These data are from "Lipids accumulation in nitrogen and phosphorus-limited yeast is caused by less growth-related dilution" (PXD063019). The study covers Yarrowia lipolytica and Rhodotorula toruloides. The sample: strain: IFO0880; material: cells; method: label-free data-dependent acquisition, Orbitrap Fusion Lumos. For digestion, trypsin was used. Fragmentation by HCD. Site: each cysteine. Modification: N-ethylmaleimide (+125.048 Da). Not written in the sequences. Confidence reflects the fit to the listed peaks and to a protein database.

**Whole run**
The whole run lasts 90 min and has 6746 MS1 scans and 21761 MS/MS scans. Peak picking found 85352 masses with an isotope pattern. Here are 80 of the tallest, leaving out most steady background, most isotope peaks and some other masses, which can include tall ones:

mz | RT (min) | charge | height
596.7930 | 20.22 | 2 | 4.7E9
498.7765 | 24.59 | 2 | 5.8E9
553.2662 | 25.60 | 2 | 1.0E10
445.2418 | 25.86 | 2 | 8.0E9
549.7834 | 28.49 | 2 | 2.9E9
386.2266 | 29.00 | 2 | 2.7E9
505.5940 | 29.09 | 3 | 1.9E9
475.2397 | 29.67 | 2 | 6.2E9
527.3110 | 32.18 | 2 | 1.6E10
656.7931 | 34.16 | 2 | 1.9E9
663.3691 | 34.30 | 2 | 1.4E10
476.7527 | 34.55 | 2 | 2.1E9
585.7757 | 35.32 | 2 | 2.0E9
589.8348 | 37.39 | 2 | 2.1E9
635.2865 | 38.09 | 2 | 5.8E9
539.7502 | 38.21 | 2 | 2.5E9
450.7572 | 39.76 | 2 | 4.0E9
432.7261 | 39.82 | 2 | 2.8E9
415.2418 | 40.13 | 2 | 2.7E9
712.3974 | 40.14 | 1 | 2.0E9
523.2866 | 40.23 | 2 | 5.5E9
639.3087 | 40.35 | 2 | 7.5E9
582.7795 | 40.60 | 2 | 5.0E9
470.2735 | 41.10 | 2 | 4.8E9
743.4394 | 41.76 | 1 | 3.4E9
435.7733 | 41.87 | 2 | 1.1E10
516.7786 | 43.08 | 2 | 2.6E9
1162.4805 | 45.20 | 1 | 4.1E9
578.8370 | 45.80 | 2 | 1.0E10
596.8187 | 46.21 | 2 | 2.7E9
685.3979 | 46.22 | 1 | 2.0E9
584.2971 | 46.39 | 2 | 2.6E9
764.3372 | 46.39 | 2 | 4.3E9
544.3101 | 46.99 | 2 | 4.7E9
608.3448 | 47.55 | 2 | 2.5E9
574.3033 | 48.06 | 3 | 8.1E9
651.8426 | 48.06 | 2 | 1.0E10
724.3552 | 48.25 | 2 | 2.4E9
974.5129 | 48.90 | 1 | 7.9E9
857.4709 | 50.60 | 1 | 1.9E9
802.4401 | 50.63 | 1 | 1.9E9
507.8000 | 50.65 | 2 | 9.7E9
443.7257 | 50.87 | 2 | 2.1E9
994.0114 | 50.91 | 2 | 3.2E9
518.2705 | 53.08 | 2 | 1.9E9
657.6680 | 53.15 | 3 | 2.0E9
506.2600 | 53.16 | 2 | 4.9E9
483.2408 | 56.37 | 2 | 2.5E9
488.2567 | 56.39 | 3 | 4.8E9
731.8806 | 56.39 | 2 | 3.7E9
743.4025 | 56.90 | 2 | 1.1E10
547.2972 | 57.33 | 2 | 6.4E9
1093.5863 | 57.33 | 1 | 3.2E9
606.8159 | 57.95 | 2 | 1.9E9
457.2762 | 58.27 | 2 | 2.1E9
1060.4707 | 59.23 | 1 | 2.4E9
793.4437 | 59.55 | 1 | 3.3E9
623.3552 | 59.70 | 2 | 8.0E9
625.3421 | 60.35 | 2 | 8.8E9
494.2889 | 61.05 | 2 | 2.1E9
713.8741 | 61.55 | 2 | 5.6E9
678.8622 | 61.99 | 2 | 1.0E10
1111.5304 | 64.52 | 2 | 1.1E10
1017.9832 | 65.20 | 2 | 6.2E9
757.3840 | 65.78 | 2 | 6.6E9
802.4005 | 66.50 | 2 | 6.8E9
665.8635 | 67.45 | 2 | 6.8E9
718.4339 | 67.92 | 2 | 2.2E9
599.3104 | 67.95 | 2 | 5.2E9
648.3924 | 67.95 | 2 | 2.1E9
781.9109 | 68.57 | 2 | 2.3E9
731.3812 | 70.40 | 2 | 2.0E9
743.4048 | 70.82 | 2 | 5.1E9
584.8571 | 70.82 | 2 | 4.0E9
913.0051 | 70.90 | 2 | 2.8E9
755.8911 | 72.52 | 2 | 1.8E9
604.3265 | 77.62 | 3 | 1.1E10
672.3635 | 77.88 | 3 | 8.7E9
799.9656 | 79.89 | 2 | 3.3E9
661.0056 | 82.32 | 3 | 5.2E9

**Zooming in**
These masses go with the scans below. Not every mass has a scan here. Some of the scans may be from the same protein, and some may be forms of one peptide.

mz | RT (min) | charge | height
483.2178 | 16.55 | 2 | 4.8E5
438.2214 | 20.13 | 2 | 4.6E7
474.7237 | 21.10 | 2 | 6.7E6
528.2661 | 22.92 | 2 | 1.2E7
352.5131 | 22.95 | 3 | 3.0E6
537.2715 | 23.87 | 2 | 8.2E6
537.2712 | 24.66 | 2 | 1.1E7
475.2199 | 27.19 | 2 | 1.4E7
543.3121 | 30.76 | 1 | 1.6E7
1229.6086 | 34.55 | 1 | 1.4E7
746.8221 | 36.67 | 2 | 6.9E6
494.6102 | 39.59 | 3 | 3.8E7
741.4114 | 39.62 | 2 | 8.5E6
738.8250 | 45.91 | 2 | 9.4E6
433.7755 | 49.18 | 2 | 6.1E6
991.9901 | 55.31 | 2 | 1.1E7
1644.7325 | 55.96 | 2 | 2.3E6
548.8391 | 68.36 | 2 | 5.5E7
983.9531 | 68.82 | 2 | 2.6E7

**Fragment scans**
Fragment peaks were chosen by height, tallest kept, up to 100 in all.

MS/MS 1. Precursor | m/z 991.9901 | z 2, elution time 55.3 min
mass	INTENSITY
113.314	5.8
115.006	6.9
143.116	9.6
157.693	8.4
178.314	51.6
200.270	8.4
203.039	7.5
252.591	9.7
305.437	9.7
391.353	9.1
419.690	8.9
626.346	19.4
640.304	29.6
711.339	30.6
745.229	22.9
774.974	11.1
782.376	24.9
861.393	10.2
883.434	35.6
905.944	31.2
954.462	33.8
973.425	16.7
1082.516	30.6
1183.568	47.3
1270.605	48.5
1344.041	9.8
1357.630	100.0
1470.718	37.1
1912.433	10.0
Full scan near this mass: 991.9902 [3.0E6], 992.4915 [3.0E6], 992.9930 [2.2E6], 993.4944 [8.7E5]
Peak annotations:
1357.630: y14
1270.605: y13
1183.568: y12
1470.718: y15
954.462: y10
1082.516: y11
711.339: y7
640.304: y6
782.376: y8
626.346: b6
143.116: a2
Proposed peptides:
* GLVDQLSSTQATAASGSYAR: secure

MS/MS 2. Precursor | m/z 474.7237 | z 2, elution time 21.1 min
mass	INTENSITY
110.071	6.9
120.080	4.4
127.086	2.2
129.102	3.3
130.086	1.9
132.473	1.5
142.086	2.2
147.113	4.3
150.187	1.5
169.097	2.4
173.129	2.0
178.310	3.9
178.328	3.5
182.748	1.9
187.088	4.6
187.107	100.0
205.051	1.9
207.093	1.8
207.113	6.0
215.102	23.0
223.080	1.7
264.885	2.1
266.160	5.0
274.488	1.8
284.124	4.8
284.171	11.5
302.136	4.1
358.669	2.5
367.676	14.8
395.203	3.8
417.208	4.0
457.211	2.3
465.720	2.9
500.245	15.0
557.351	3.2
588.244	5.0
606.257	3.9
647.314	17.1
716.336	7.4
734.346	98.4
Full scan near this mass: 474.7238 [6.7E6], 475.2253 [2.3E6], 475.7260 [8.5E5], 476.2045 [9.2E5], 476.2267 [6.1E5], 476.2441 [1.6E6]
Peak annotations:
187.107: a2
734.346: y6
215.102: b2
647.314: y5
500.245: y4
367.676: y6^2+
284.171: y2
716.336: y6-18
110.071: imm. H
266.160: y2-18
284.124: b3-18
120.080: imm. F
147.113: y1
302.136: b3
417.208: y7^2+
395.203: y3-18
129.102: y1-18
465.720: p-18^2+
358.669: y6-18^2+
130.086: y1-17
Proposed peptides:
* DVSFSEHK: secure

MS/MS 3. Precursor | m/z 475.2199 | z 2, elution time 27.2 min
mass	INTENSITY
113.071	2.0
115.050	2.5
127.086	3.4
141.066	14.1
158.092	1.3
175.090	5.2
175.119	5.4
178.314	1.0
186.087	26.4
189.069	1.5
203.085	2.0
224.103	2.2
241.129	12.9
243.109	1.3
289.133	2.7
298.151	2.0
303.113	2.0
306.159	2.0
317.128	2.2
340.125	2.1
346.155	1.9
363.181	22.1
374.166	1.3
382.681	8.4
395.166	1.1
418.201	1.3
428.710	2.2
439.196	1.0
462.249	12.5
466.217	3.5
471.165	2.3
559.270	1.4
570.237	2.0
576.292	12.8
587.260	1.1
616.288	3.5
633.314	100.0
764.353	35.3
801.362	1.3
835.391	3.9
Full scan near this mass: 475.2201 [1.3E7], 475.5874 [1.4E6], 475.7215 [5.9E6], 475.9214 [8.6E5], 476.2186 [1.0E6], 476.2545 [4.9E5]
Peak annotations:
633.314: y6
764.353: y7
186.087: b3
363.181: y3
576.292: y5
462.249: y4
382.681: y7^2+
175.119: y1
175.090: int. AM-28
835.391: y8
616.288: y6-17
466.217: p-18^2+
289.133: y2-17
115.050: b2
471.165: b6-17
317.128: b4
306.159: y2
303.113: int. MGN
570.237: b7-17
203.085: int. AM
346.155: y3-17
189.069: int. MG
559.270: y5-17
158.092: a3
374.166: y7-17^2+
418.201: y8^2+
587.260: b7
Proposed peptides:
* GGAMGNVGMR: secure

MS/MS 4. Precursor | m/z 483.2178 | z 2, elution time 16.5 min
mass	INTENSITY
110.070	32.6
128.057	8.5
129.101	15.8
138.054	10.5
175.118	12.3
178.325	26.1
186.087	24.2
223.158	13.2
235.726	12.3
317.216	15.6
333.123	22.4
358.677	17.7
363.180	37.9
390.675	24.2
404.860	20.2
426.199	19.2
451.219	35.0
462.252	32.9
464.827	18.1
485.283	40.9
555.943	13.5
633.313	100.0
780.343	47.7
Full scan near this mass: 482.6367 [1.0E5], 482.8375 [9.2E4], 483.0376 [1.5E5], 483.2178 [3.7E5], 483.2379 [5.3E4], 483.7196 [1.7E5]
Relative to scan 3, this peptide measures about 16.00 Da heavier. The peaks in common include scan 3's b3, y1, y3, y4 and y6. Shifted by that mass, divided by the ion's charge: that scan's b4 to 333.123, y7 to 780.343, y7^2+ to 390.675, y8^2+ to 426.199.
Peak annotations:
633.313: y6
780.343: y7
363.180: y3
451.219: p-64^2+
462.252: y4
390.675: y7^2+
186.087: b3
333.123: b4
426.199: y8^2+
358.677: y7-64^2+
175.118: y1
Proposed peptides:
* GGAM[Oxidation]GNVGMR: secure

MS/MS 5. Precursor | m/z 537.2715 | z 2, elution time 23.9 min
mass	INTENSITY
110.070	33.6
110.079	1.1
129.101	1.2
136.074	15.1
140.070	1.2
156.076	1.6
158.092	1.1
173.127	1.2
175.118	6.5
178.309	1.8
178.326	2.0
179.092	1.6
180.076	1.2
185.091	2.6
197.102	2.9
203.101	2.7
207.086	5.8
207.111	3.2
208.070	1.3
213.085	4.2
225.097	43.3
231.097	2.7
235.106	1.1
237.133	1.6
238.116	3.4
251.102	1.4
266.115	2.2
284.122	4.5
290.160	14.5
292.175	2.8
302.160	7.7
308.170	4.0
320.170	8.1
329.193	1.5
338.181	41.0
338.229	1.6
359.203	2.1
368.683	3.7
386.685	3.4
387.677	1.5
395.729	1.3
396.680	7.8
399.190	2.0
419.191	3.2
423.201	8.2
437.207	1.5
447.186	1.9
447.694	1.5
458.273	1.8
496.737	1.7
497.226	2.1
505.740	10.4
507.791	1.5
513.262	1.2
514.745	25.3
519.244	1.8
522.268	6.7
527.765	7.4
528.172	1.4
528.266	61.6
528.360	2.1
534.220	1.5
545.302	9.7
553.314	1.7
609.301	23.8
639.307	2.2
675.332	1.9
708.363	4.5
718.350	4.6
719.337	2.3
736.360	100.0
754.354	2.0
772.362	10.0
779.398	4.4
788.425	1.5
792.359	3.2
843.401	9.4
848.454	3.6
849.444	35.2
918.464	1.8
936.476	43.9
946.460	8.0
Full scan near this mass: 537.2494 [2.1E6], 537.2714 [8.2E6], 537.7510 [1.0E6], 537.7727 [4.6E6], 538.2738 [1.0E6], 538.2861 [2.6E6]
Peak annotations:
736.360: b7
528.266: p-18^2+
936.476: y8
225.097: b2
338.181: b3
849.444: y7
110.070: imm. H
136.074: imm. Y
320.170: b3-18
175.118: y1
207.086: b2-18
718.350: b7-18
708.363: a7
368.683: b7^2+
197.102: a2
719.337: y6-17
639.307: y5
918.464: y8-18
158.092: y1-17
Proposed peptides:
* HSIPTAEYR: secure

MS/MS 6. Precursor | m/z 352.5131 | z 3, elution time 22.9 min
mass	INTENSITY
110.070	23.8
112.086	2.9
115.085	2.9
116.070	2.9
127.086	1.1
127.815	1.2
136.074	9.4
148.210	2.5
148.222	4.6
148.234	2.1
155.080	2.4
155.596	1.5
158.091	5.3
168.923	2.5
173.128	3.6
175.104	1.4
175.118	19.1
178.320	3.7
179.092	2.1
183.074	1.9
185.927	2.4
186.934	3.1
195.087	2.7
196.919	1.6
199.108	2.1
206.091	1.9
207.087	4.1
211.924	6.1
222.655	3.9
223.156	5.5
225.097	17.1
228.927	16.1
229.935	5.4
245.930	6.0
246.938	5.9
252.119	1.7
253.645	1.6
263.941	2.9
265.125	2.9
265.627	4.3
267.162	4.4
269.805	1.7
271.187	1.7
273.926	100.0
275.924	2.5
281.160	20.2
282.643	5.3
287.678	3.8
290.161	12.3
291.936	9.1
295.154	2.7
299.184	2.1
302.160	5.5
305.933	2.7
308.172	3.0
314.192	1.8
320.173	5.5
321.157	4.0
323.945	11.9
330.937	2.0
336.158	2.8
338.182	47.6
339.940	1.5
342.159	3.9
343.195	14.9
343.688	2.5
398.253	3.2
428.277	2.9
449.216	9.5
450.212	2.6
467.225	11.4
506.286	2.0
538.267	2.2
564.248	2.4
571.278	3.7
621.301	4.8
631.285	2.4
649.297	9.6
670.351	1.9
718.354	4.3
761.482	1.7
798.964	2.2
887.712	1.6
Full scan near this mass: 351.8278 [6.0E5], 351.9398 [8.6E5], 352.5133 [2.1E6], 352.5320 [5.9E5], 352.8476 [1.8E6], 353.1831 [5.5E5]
Against scan 5, the neutral mass is about 18.01 Da lighter. Recurring here: that scan's b2, b3 and y1. Moved by the same mass: scan 5's b7 to 718.354, y5 to 621.301.
Peak annotations:
338.182: b3
110.070: imm. H
175.118: y1
225.097: b2
467.225: y3
449.216: y3-18
136.074: imm. Y
320.173: b3-18
158.091: y1-17
621.301: y5
718.354: b7
207.087: b2-18
321.157: y2-17
112.086: imm. R-17
295.154: b6^2+
538.267: y4
Proposed peptides:
* HSIPT[Dehydrated]AEYR: favoured
* HS[Dehydrated]IPTAEYR: outside chance

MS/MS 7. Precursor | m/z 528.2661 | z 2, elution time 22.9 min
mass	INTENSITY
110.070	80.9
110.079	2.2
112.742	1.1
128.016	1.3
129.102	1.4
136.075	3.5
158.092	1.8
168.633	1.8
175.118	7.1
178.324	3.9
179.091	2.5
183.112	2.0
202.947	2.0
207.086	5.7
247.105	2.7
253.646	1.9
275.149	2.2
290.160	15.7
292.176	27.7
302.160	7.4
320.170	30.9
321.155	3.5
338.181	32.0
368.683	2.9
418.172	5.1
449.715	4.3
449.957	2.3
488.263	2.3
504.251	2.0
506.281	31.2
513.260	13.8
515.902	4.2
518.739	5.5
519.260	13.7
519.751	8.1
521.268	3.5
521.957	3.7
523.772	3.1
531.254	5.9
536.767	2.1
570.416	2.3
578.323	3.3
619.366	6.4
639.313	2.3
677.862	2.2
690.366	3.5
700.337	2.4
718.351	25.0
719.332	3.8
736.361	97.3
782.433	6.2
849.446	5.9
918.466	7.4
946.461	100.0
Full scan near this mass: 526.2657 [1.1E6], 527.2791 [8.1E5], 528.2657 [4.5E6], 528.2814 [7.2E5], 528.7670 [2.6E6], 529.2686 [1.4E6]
Against scan 5, this peptide measures about 18.01 Da lighter. Shared peaks include scan 5's y1, y5 and y7. Moved by the same mass: that scan's b2 to 207.086, b3 to 320.170, b7 to 718.351, y8 to 918.466.
Peak annotations:
736.361: y6
110.070: imm. H
338.181: y2
320.170: b3
292.176: a3
718.351: b7
519.260: p-18^2+
519.751: p-17^2+
918.466: y8
302.160: b3-18
175.118: y1
849.446: y7
207.086: b2
719.332: y6-17
321.155: y2-17
136.075: imm. Y
368.683: y6^2+
179.091: a2
700.337: b7-18
639.313: y5
183.112: int. S[Dehydrated]I
158.092: y1-17
Proposed peptides:
* HS[Dehydrated]IPTAEYR: probable

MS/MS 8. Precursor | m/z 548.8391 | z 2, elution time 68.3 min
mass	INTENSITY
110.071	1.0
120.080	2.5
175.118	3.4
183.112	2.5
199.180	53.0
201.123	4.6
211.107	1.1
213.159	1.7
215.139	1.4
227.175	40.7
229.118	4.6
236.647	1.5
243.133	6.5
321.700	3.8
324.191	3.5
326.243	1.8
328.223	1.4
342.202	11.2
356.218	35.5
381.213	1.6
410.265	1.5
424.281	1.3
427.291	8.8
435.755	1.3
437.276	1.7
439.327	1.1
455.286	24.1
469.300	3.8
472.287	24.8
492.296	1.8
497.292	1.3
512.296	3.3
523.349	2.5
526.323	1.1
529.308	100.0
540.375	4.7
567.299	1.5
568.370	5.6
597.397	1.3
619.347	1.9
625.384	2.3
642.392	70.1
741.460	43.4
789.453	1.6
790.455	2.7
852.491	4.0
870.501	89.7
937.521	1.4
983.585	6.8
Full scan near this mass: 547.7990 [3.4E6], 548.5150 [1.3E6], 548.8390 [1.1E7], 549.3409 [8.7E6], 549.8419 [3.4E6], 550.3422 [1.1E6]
Peak annotations:
529.308: y5
870.501: y8
642.392: y6
199.180: a2
741.460: y7
227.175: b2
356.218: b3
472.287: y4
455.286: b4
342.202: int. LEV
427.291: a4
983.585: y9
243.133: int. LE
568.370: b5
540.375: a5
229.118: int. EV
201.123: int. SL
852.491: y8-18
321.700: y6^2+
324.191: int. LEV-18
175.118: y1
183.112: int. SL-18
625.384: b6
492.296: y9^2+
437.276: b4-18
213.159: int. VL
215.139: int. LE-28
328.223: a3
435.755: y8^2+
597.397: a6
211.107: int. EV-18
Proposed peptides:
* LLEVLGPSLR: secure

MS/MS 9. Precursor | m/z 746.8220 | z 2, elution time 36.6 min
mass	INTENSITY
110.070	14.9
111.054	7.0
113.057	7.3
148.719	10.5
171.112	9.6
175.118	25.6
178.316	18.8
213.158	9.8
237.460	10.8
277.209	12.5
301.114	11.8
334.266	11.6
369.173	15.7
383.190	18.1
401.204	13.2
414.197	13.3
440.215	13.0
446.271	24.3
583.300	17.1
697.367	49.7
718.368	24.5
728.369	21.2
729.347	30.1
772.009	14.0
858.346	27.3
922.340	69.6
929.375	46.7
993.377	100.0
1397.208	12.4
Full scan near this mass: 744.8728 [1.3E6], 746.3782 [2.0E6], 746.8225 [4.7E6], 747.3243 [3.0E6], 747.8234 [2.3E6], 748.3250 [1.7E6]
Peak annotations:
993.377: y8
922.340: y7
929.375: y8-64
858.346: y7-64
175.118: y1
383.190: b4-18
401.204: b4
171.112: b2
Proposed peptides:
* IGETVAGEGCEM[Oxidation]R: probable

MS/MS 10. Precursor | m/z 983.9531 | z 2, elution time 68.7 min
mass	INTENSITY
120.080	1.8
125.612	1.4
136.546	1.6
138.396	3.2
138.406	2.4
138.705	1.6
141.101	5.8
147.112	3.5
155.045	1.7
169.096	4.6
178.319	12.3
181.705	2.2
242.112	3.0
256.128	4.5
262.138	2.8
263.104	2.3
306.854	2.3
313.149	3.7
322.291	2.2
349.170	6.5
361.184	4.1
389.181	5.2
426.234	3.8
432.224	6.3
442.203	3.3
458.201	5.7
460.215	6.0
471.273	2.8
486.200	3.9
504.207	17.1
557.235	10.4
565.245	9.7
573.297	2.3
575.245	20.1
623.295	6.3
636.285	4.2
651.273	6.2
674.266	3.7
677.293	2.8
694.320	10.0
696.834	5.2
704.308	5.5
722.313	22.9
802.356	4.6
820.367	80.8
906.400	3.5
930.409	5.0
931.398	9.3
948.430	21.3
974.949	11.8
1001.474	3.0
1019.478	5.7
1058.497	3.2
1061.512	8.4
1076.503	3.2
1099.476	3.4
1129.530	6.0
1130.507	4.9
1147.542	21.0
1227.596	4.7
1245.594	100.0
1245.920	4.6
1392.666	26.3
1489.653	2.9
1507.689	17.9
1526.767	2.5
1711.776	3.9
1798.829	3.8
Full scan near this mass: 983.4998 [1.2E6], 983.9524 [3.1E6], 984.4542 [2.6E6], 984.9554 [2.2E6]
Peak annotations:
1245.594: y12
820.367: y8
1392.666: y13
722.313: b7
948.430: y9
1147.542: b11
575.245: b6
1507.689: y14
504.207: int. PSGFD
974.949: p-18^2+
557.235: b6-18
694.320: a7
565.245: y5
931.398: y9-17
1061.512: y10
349.170: y3
623.295: y12^2+
432.224: a5
651.273: int. PSGFDF
460.215: b5
1129.530: b11-18
141.101: a2
1019.478: b10
704.308: b7-18
389.181: int. PSGF
696.834: y13^2+
930.409: y9-18
1130.507: b11-17
1227.596: y12-18
169.096: b2
802.356: y8-18
256.128: b3
636.285: y6
1711.776: y16
426.234: int. PSLQ
1798.829: y17
313.149: b4
147.112: y1
906.400: b9
442.203: b5-18
1001.474: b10-18
242.112: int. PSG
1489.653: y14-18
262.138: y2
263.104: int. FD
120.080: imm. F
Proposed peptides:
* APSGFDFPSLQPSASESDK: secure

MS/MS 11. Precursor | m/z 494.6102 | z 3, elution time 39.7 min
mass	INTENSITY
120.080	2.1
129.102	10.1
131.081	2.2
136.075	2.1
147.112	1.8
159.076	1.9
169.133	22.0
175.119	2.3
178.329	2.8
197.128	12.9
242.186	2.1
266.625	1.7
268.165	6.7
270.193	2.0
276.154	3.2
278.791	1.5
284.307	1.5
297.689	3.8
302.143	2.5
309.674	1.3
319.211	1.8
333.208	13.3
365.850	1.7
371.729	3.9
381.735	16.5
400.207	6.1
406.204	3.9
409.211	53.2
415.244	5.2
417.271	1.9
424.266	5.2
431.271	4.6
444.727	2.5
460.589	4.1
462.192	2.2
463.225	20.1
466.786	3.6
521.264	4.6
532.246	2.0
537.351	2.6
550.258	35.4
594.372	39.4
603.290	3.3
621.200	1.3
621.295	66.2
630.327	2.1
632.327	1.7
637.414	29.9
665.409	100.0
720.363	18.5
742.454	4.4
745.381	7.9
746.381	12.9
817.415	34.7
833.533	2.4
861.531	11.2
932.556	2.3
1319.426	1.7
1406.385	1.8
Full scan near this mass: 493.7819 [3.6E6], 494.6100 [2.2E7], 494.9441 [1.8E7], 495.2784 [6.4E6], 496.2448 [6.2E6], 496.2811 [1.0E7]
Peak annotations:
665.409: b7
621.295: y7
409.211: y9^2+
594.372: b6
550.258: y6
817.415: y9
637.414: a7
169.133: int. PV-28
463.225: y5
720.363: y8
381.735: b8^2+
333.208: b7^2+
197.128: int. PV
861.531: b9
268.165: int. IPG
400.207: y9-18^2+
424.266: b4
431.271: b9^2+
521.264: y12-17^2+
406.204: y4
297.689: b6^2+
466.786: b10^2+
603.290: y7-18
537.351: b5
444.727: y10^2+
302.143: y3-17
833.533: a9
175.119: y1
131.081: int. AS-28
532.246: y6-18
270.193: b2
159.076: int. AS
266.625: y6-18^2+
Proposed peptides:
* RIPGLGAPVASGSGSR: secure

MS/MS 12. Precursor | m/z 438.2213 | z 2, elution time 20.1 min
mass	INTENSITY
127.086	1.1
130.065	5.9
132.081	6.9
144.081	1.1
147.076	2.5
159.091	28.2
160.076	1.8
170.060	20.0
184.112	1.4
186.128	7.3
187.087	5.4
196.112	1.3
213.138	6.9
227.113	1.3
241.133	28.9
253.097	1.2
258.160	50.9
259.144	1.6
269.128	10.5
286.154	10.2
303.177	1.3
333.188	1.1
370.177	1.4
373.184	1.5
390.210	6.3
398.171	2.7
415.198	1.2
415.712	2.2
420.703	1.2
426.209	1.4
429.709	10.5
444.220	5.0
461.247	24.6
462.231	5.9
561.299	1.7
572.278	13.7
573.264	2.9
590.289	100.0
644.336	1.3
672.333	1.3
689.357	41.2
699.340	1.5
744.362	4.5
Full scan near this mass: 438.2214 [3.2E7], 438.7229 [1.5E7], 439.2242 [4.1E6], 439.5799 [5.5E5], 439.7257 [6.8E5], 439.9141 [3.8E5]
Peak annotations:
590.289: y5
258.160: a2
689.357: y6
159.091: imm. W
461.247: y4
572.278: y5-18
429.709: p-17^2+
286.154: b2
390.210: y3
444.220: y4-17
573.264: b5
147.076: y1
373.184: y3-17
672.333: y6-17
303.177: y2
415.198: b3
Proposed peptides:
* WVEASRQ: secure

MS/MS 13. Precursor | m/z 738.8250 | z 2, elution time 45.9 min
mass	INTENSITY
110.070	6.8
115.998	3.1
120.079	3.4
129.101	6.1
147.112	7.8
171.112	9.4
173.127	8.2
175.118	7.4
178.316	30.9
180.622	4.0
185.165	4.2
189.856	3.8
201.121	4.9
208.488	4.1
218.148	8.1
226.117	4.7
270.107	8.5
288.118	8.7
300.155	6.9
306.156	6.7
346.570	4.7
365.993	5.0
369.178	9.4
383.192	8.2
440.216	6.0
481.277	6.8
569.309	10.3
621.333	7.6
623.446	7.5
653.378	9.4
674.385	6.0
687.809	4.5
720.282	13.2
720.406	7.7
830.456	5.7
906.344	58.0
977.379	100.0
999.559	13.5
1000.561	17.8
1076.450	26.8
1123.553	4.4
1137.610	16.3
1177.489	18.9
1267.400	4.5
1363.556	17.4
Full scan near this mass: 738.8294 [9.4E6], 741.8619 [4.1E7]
Against scan 9, this peptide measures about 15.99 Da lighter. Recurring here: that scan's b2 and y1. Moved by the same mass: that scan's y7 to 906.344, y8 to 977.379.
Peak annotations:
977.379: y8
906.344: y7
1076.450: y9
1177.489: y10
1363.556: y12
720.282: y5
171.112: b2
288.118: int. GET
270.107: int. GET-18
173.127: int. TV-28
383.192: b4-18
175.118: y1
300.155: b3
306.156: y2
201.121: int. TV
Proposed peptides:
* IGETVAGEGCEMR: secure

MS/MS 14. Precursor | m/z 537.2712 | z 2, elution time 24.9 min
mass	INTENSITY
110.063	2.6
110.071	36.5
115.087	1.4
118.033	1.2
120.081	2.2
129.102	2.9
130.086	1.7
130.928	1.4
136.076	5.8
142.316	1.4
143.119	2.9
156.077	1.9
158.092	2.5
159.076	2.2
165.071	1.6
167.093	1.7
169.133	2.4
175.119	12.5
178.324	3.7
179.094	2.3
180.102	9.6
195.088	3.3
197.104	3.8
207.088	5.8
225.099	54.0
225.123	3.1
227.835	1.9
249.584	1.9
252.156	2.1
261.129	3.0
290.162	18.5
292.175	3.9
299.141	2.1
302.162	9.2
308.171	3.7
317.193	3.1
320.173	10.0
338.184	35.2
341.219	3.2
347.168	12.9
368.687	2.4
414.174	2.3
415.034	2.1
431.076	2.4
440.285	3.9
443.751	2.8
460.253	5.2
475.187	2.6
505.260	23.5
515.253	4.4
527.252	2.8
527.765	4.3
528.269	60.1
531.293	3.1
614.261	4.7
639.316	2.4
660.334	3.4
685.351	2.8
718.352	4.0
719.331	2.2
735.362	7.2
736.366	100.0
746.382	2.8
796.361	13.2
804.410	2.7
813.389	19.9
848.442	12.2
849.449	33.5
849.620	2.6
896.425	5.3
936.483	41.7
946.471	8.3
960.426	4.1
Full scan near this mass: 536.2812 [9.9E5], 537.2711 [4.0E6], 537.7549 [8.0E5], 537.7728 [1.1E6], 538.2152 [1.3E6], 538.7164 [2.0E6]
Same precursor as scan 5. The peaks in common include that scan's b2, b3, b7, b7^2+, y1, y5, y7 and y8.
Peak annotations:
736.366: b7
528.269: p-18^2+
225.099: b2
936.483: y8
110.071: imm. H
338.184: b3
849.449: y7
175.119: y1
320.173: b3-18
207.088: b2-18
136.076: imm. Y
718.352: b7-18
197.104: a2
158.092: y1-17
639.316: y5
368.687: b7^2+
719.331: y6-17
Proposed peptides:
* HSIPTAEYR: secure

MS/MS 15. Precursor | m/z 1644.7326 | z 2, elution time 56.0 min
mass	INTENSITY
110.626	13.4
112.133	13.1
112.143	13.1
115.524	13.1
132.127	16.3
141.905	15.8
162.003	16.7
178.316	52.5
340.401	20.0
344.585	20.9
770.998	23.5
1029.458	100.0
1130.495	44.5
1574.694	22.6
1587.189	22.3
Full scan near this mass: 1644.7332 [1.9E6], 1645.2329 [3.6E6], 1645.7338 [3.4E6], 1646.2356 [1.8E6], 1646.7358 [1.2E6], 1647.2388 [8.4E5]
Peak annotations:
1029.458: b11
1130.495: y12
1574.694: y18
Proposed peptides:
* TIVDDGEQGGGIWNGSGAGGSGSVTPEGEEAGGAGR: uncertain

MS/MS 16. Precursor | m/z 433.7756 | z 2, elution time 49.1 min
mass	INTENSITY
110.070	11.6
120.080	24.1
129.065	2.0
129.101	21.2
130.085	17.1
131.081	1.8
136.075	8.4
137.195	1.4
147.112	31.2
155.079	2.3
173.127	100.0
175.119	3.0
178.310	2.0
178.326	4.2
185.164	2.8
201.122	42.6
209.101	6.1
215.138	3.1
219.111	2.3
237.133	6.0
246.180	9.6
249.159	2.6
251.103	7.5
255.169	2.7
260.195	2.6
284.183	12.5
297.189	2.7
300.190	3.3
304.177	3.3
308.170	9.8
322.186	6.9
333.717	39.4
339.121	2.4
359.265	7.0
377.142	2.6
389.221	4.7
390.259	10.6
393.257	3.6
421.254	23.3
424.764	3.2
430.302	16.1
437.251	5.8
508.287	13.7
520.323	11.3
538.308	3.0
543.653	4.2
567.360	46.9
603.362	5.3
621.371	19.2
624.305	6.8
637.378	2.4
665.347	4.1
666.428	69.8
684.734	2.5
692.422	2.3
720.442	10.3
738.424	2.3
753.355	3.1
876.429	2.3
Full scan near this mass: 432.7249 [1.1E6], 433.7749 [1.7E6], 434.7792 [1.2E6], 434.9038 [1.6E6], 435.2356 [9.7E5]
Peak annotations:
173.127: a2
666.428: y6
567.360: y5
201.122: b2
333.717: y6^2+
147.112: y1
421.254: int. LVHA
129.101: y1-18
621.371: b6
130.085: y1-17
430.302: y4
508.287: b5
284.183: y5^2+
110.070: imm. H
390.259: y7^2+
720.442: b7
308.170: int. VHA
246.180: y2
359.265: y3
322.186: int. HAL
209.101: int. HA
237.133: int. VH
437.251: b4
603.362: b6-18
300.190: b3
Proposed peptides:
* SLVHALVK: secure

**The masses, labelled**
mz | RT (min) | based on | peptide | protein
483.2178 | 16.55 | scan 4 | GGAM[Oxidation]GNVGMR | BY PROTMAP: gi|472583454|gb|EMS21087.1| RRM domain-containing protein [Rhodosporidium toruloides NP11] gi|647396813|emb|CDR39386.1| RHTO0S04e04610g1_1 [Rhodosporidium toruloides] (A0A0K3CJX6)
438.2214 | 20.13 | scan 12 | WVEASRQ | Aminoimidazole ribonucleotide synthetase (A0A0K3CDP7)
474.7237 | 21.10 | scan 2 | DVSFSEHK | BY PROTMAP: gi|472583454|gb|EMS21087.1| RRM domain-containing protein [Rhodosporidium toruloides NP11] gi|647396813|emb|CDR39386.1| RHTO0S04e04610g1_1 [Rhodosporidium toruloides] (A0A0K3CJX6)
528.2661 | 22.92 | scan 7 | HS[Dehydrated]IPTAEYR | Aminoimidazole ribonucleotide synthetase (A0A0K3CDP7)
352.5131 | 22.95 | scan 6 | HSIPT[Dehydrated]AEYR (site uncertain) | Aminoimidazole ribonucleotide synthetase (A0A0K3CDP7)
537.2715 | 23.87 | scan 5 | HSIPTAEYR | Aminoimidazole ribonucleotide synthetase (A0A0K3CDP7)
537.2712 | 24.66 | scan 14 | HSIPTAEYR | Aminoimidazole ribonucleotide synthetase (A0A0K3CDP7)
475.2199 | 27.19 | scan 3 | GGAMGNVGMR | BY PROTMAP: gi|472583454|gb|EMS21087.1| RRM domain-containing protein [Rhodosporidium toruloides NP11] gi|647396813|emb|CDR39386.1| RHTO0S04e04610g1_1 [Rhodosporidium toruloides] (A0A0K3CJX6)
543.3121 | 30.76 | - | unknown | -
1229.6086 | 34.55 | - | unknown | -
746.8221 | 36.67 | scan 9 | IGETVAGEGCEM[Oxidation]R | Aminoimidazole ribonucleotide synthetase (A0A0K3CDP7)
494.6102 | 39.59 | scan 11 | RIPGLGAPVASGSGSR | RING-type E3 ubiquitin transferase (A0A0K3CC63)
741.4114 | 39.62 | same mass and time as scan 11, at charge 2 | RIPGLGAPVASGSGSR | RING-type E3 ubiquitin transferase (A0A0K3CC63)
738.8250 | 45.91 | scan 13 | IGETVAGEGCEMR | Aminoimidazole ribonucleotide synthetase (A0A0K3CDP7)
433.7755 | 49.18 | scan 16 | SLVHALVK | HTH APSES-type domain-containing protein (A0A2T0A356)
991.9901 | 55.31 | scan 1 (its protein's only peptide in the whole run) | GLVDQLSSTQATAASGSYAR | Uncharacterized protein (A0A2S9ZVZ6) (rests on one peptide)
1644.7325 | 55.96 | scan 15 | TIVDDGEQGGGIWNGSGAGGSGSVTPEGEEAGGAGR (uncertain) | RING-type E3 ubiquitin transferase (A0A0K3CC63), if the peptide is right
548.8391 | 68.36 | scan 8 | LLEVLGPSLR | HTH APSES-type domain-containing protein (A0A2T0A356)
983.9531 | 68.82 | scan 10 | APSGFDFPSLQPSASESDK | RING-type E3 ubiquitin transferase (A0A0K3CC63)

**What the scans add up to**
- Scans 2, 3 and 4: 2 peptides of BY PROTMAP: gi|472583454|gb|EMS21087.1| RRM domain-containing protein [Rhodosporidium toruloides NP11] gi|647396813|emb|CDR39386.1| RHTO0S04e04610g1_1 [Rhodosporidium toruloides] (FGENESH: predicted gene_9.169, A0A0K3CJX6). These scans cover residues 156-163 and 282-291 of its 428 residues.
- Scans 5, 6, 7, 9, 12, 13 and 14: 3 peptides of Aminoimidazole ribonucleotide synthetase (FGENESH: predicted gene_5.449, A0A0K3CDP7). These scans cover residues 127-135, 773-785 and 790-796 of its 796 residues.
- Scans 8 and 16: 2 peptides of HTH APSES-type domain-containing protein (AAT19DRAFT_16372, A0A2T0A356). These scans cover residues 304-311 and 345-354 of its 778 residues.
- Scans 10 and 11: 2 peptides of RING-type E3 ubiquitin transferase (FGENESH: predicted gene_4.125, A0A0K3CC63). These scans cover residues 448-463 and 733-751 of its 823 residues. Scan 15 may belong here too.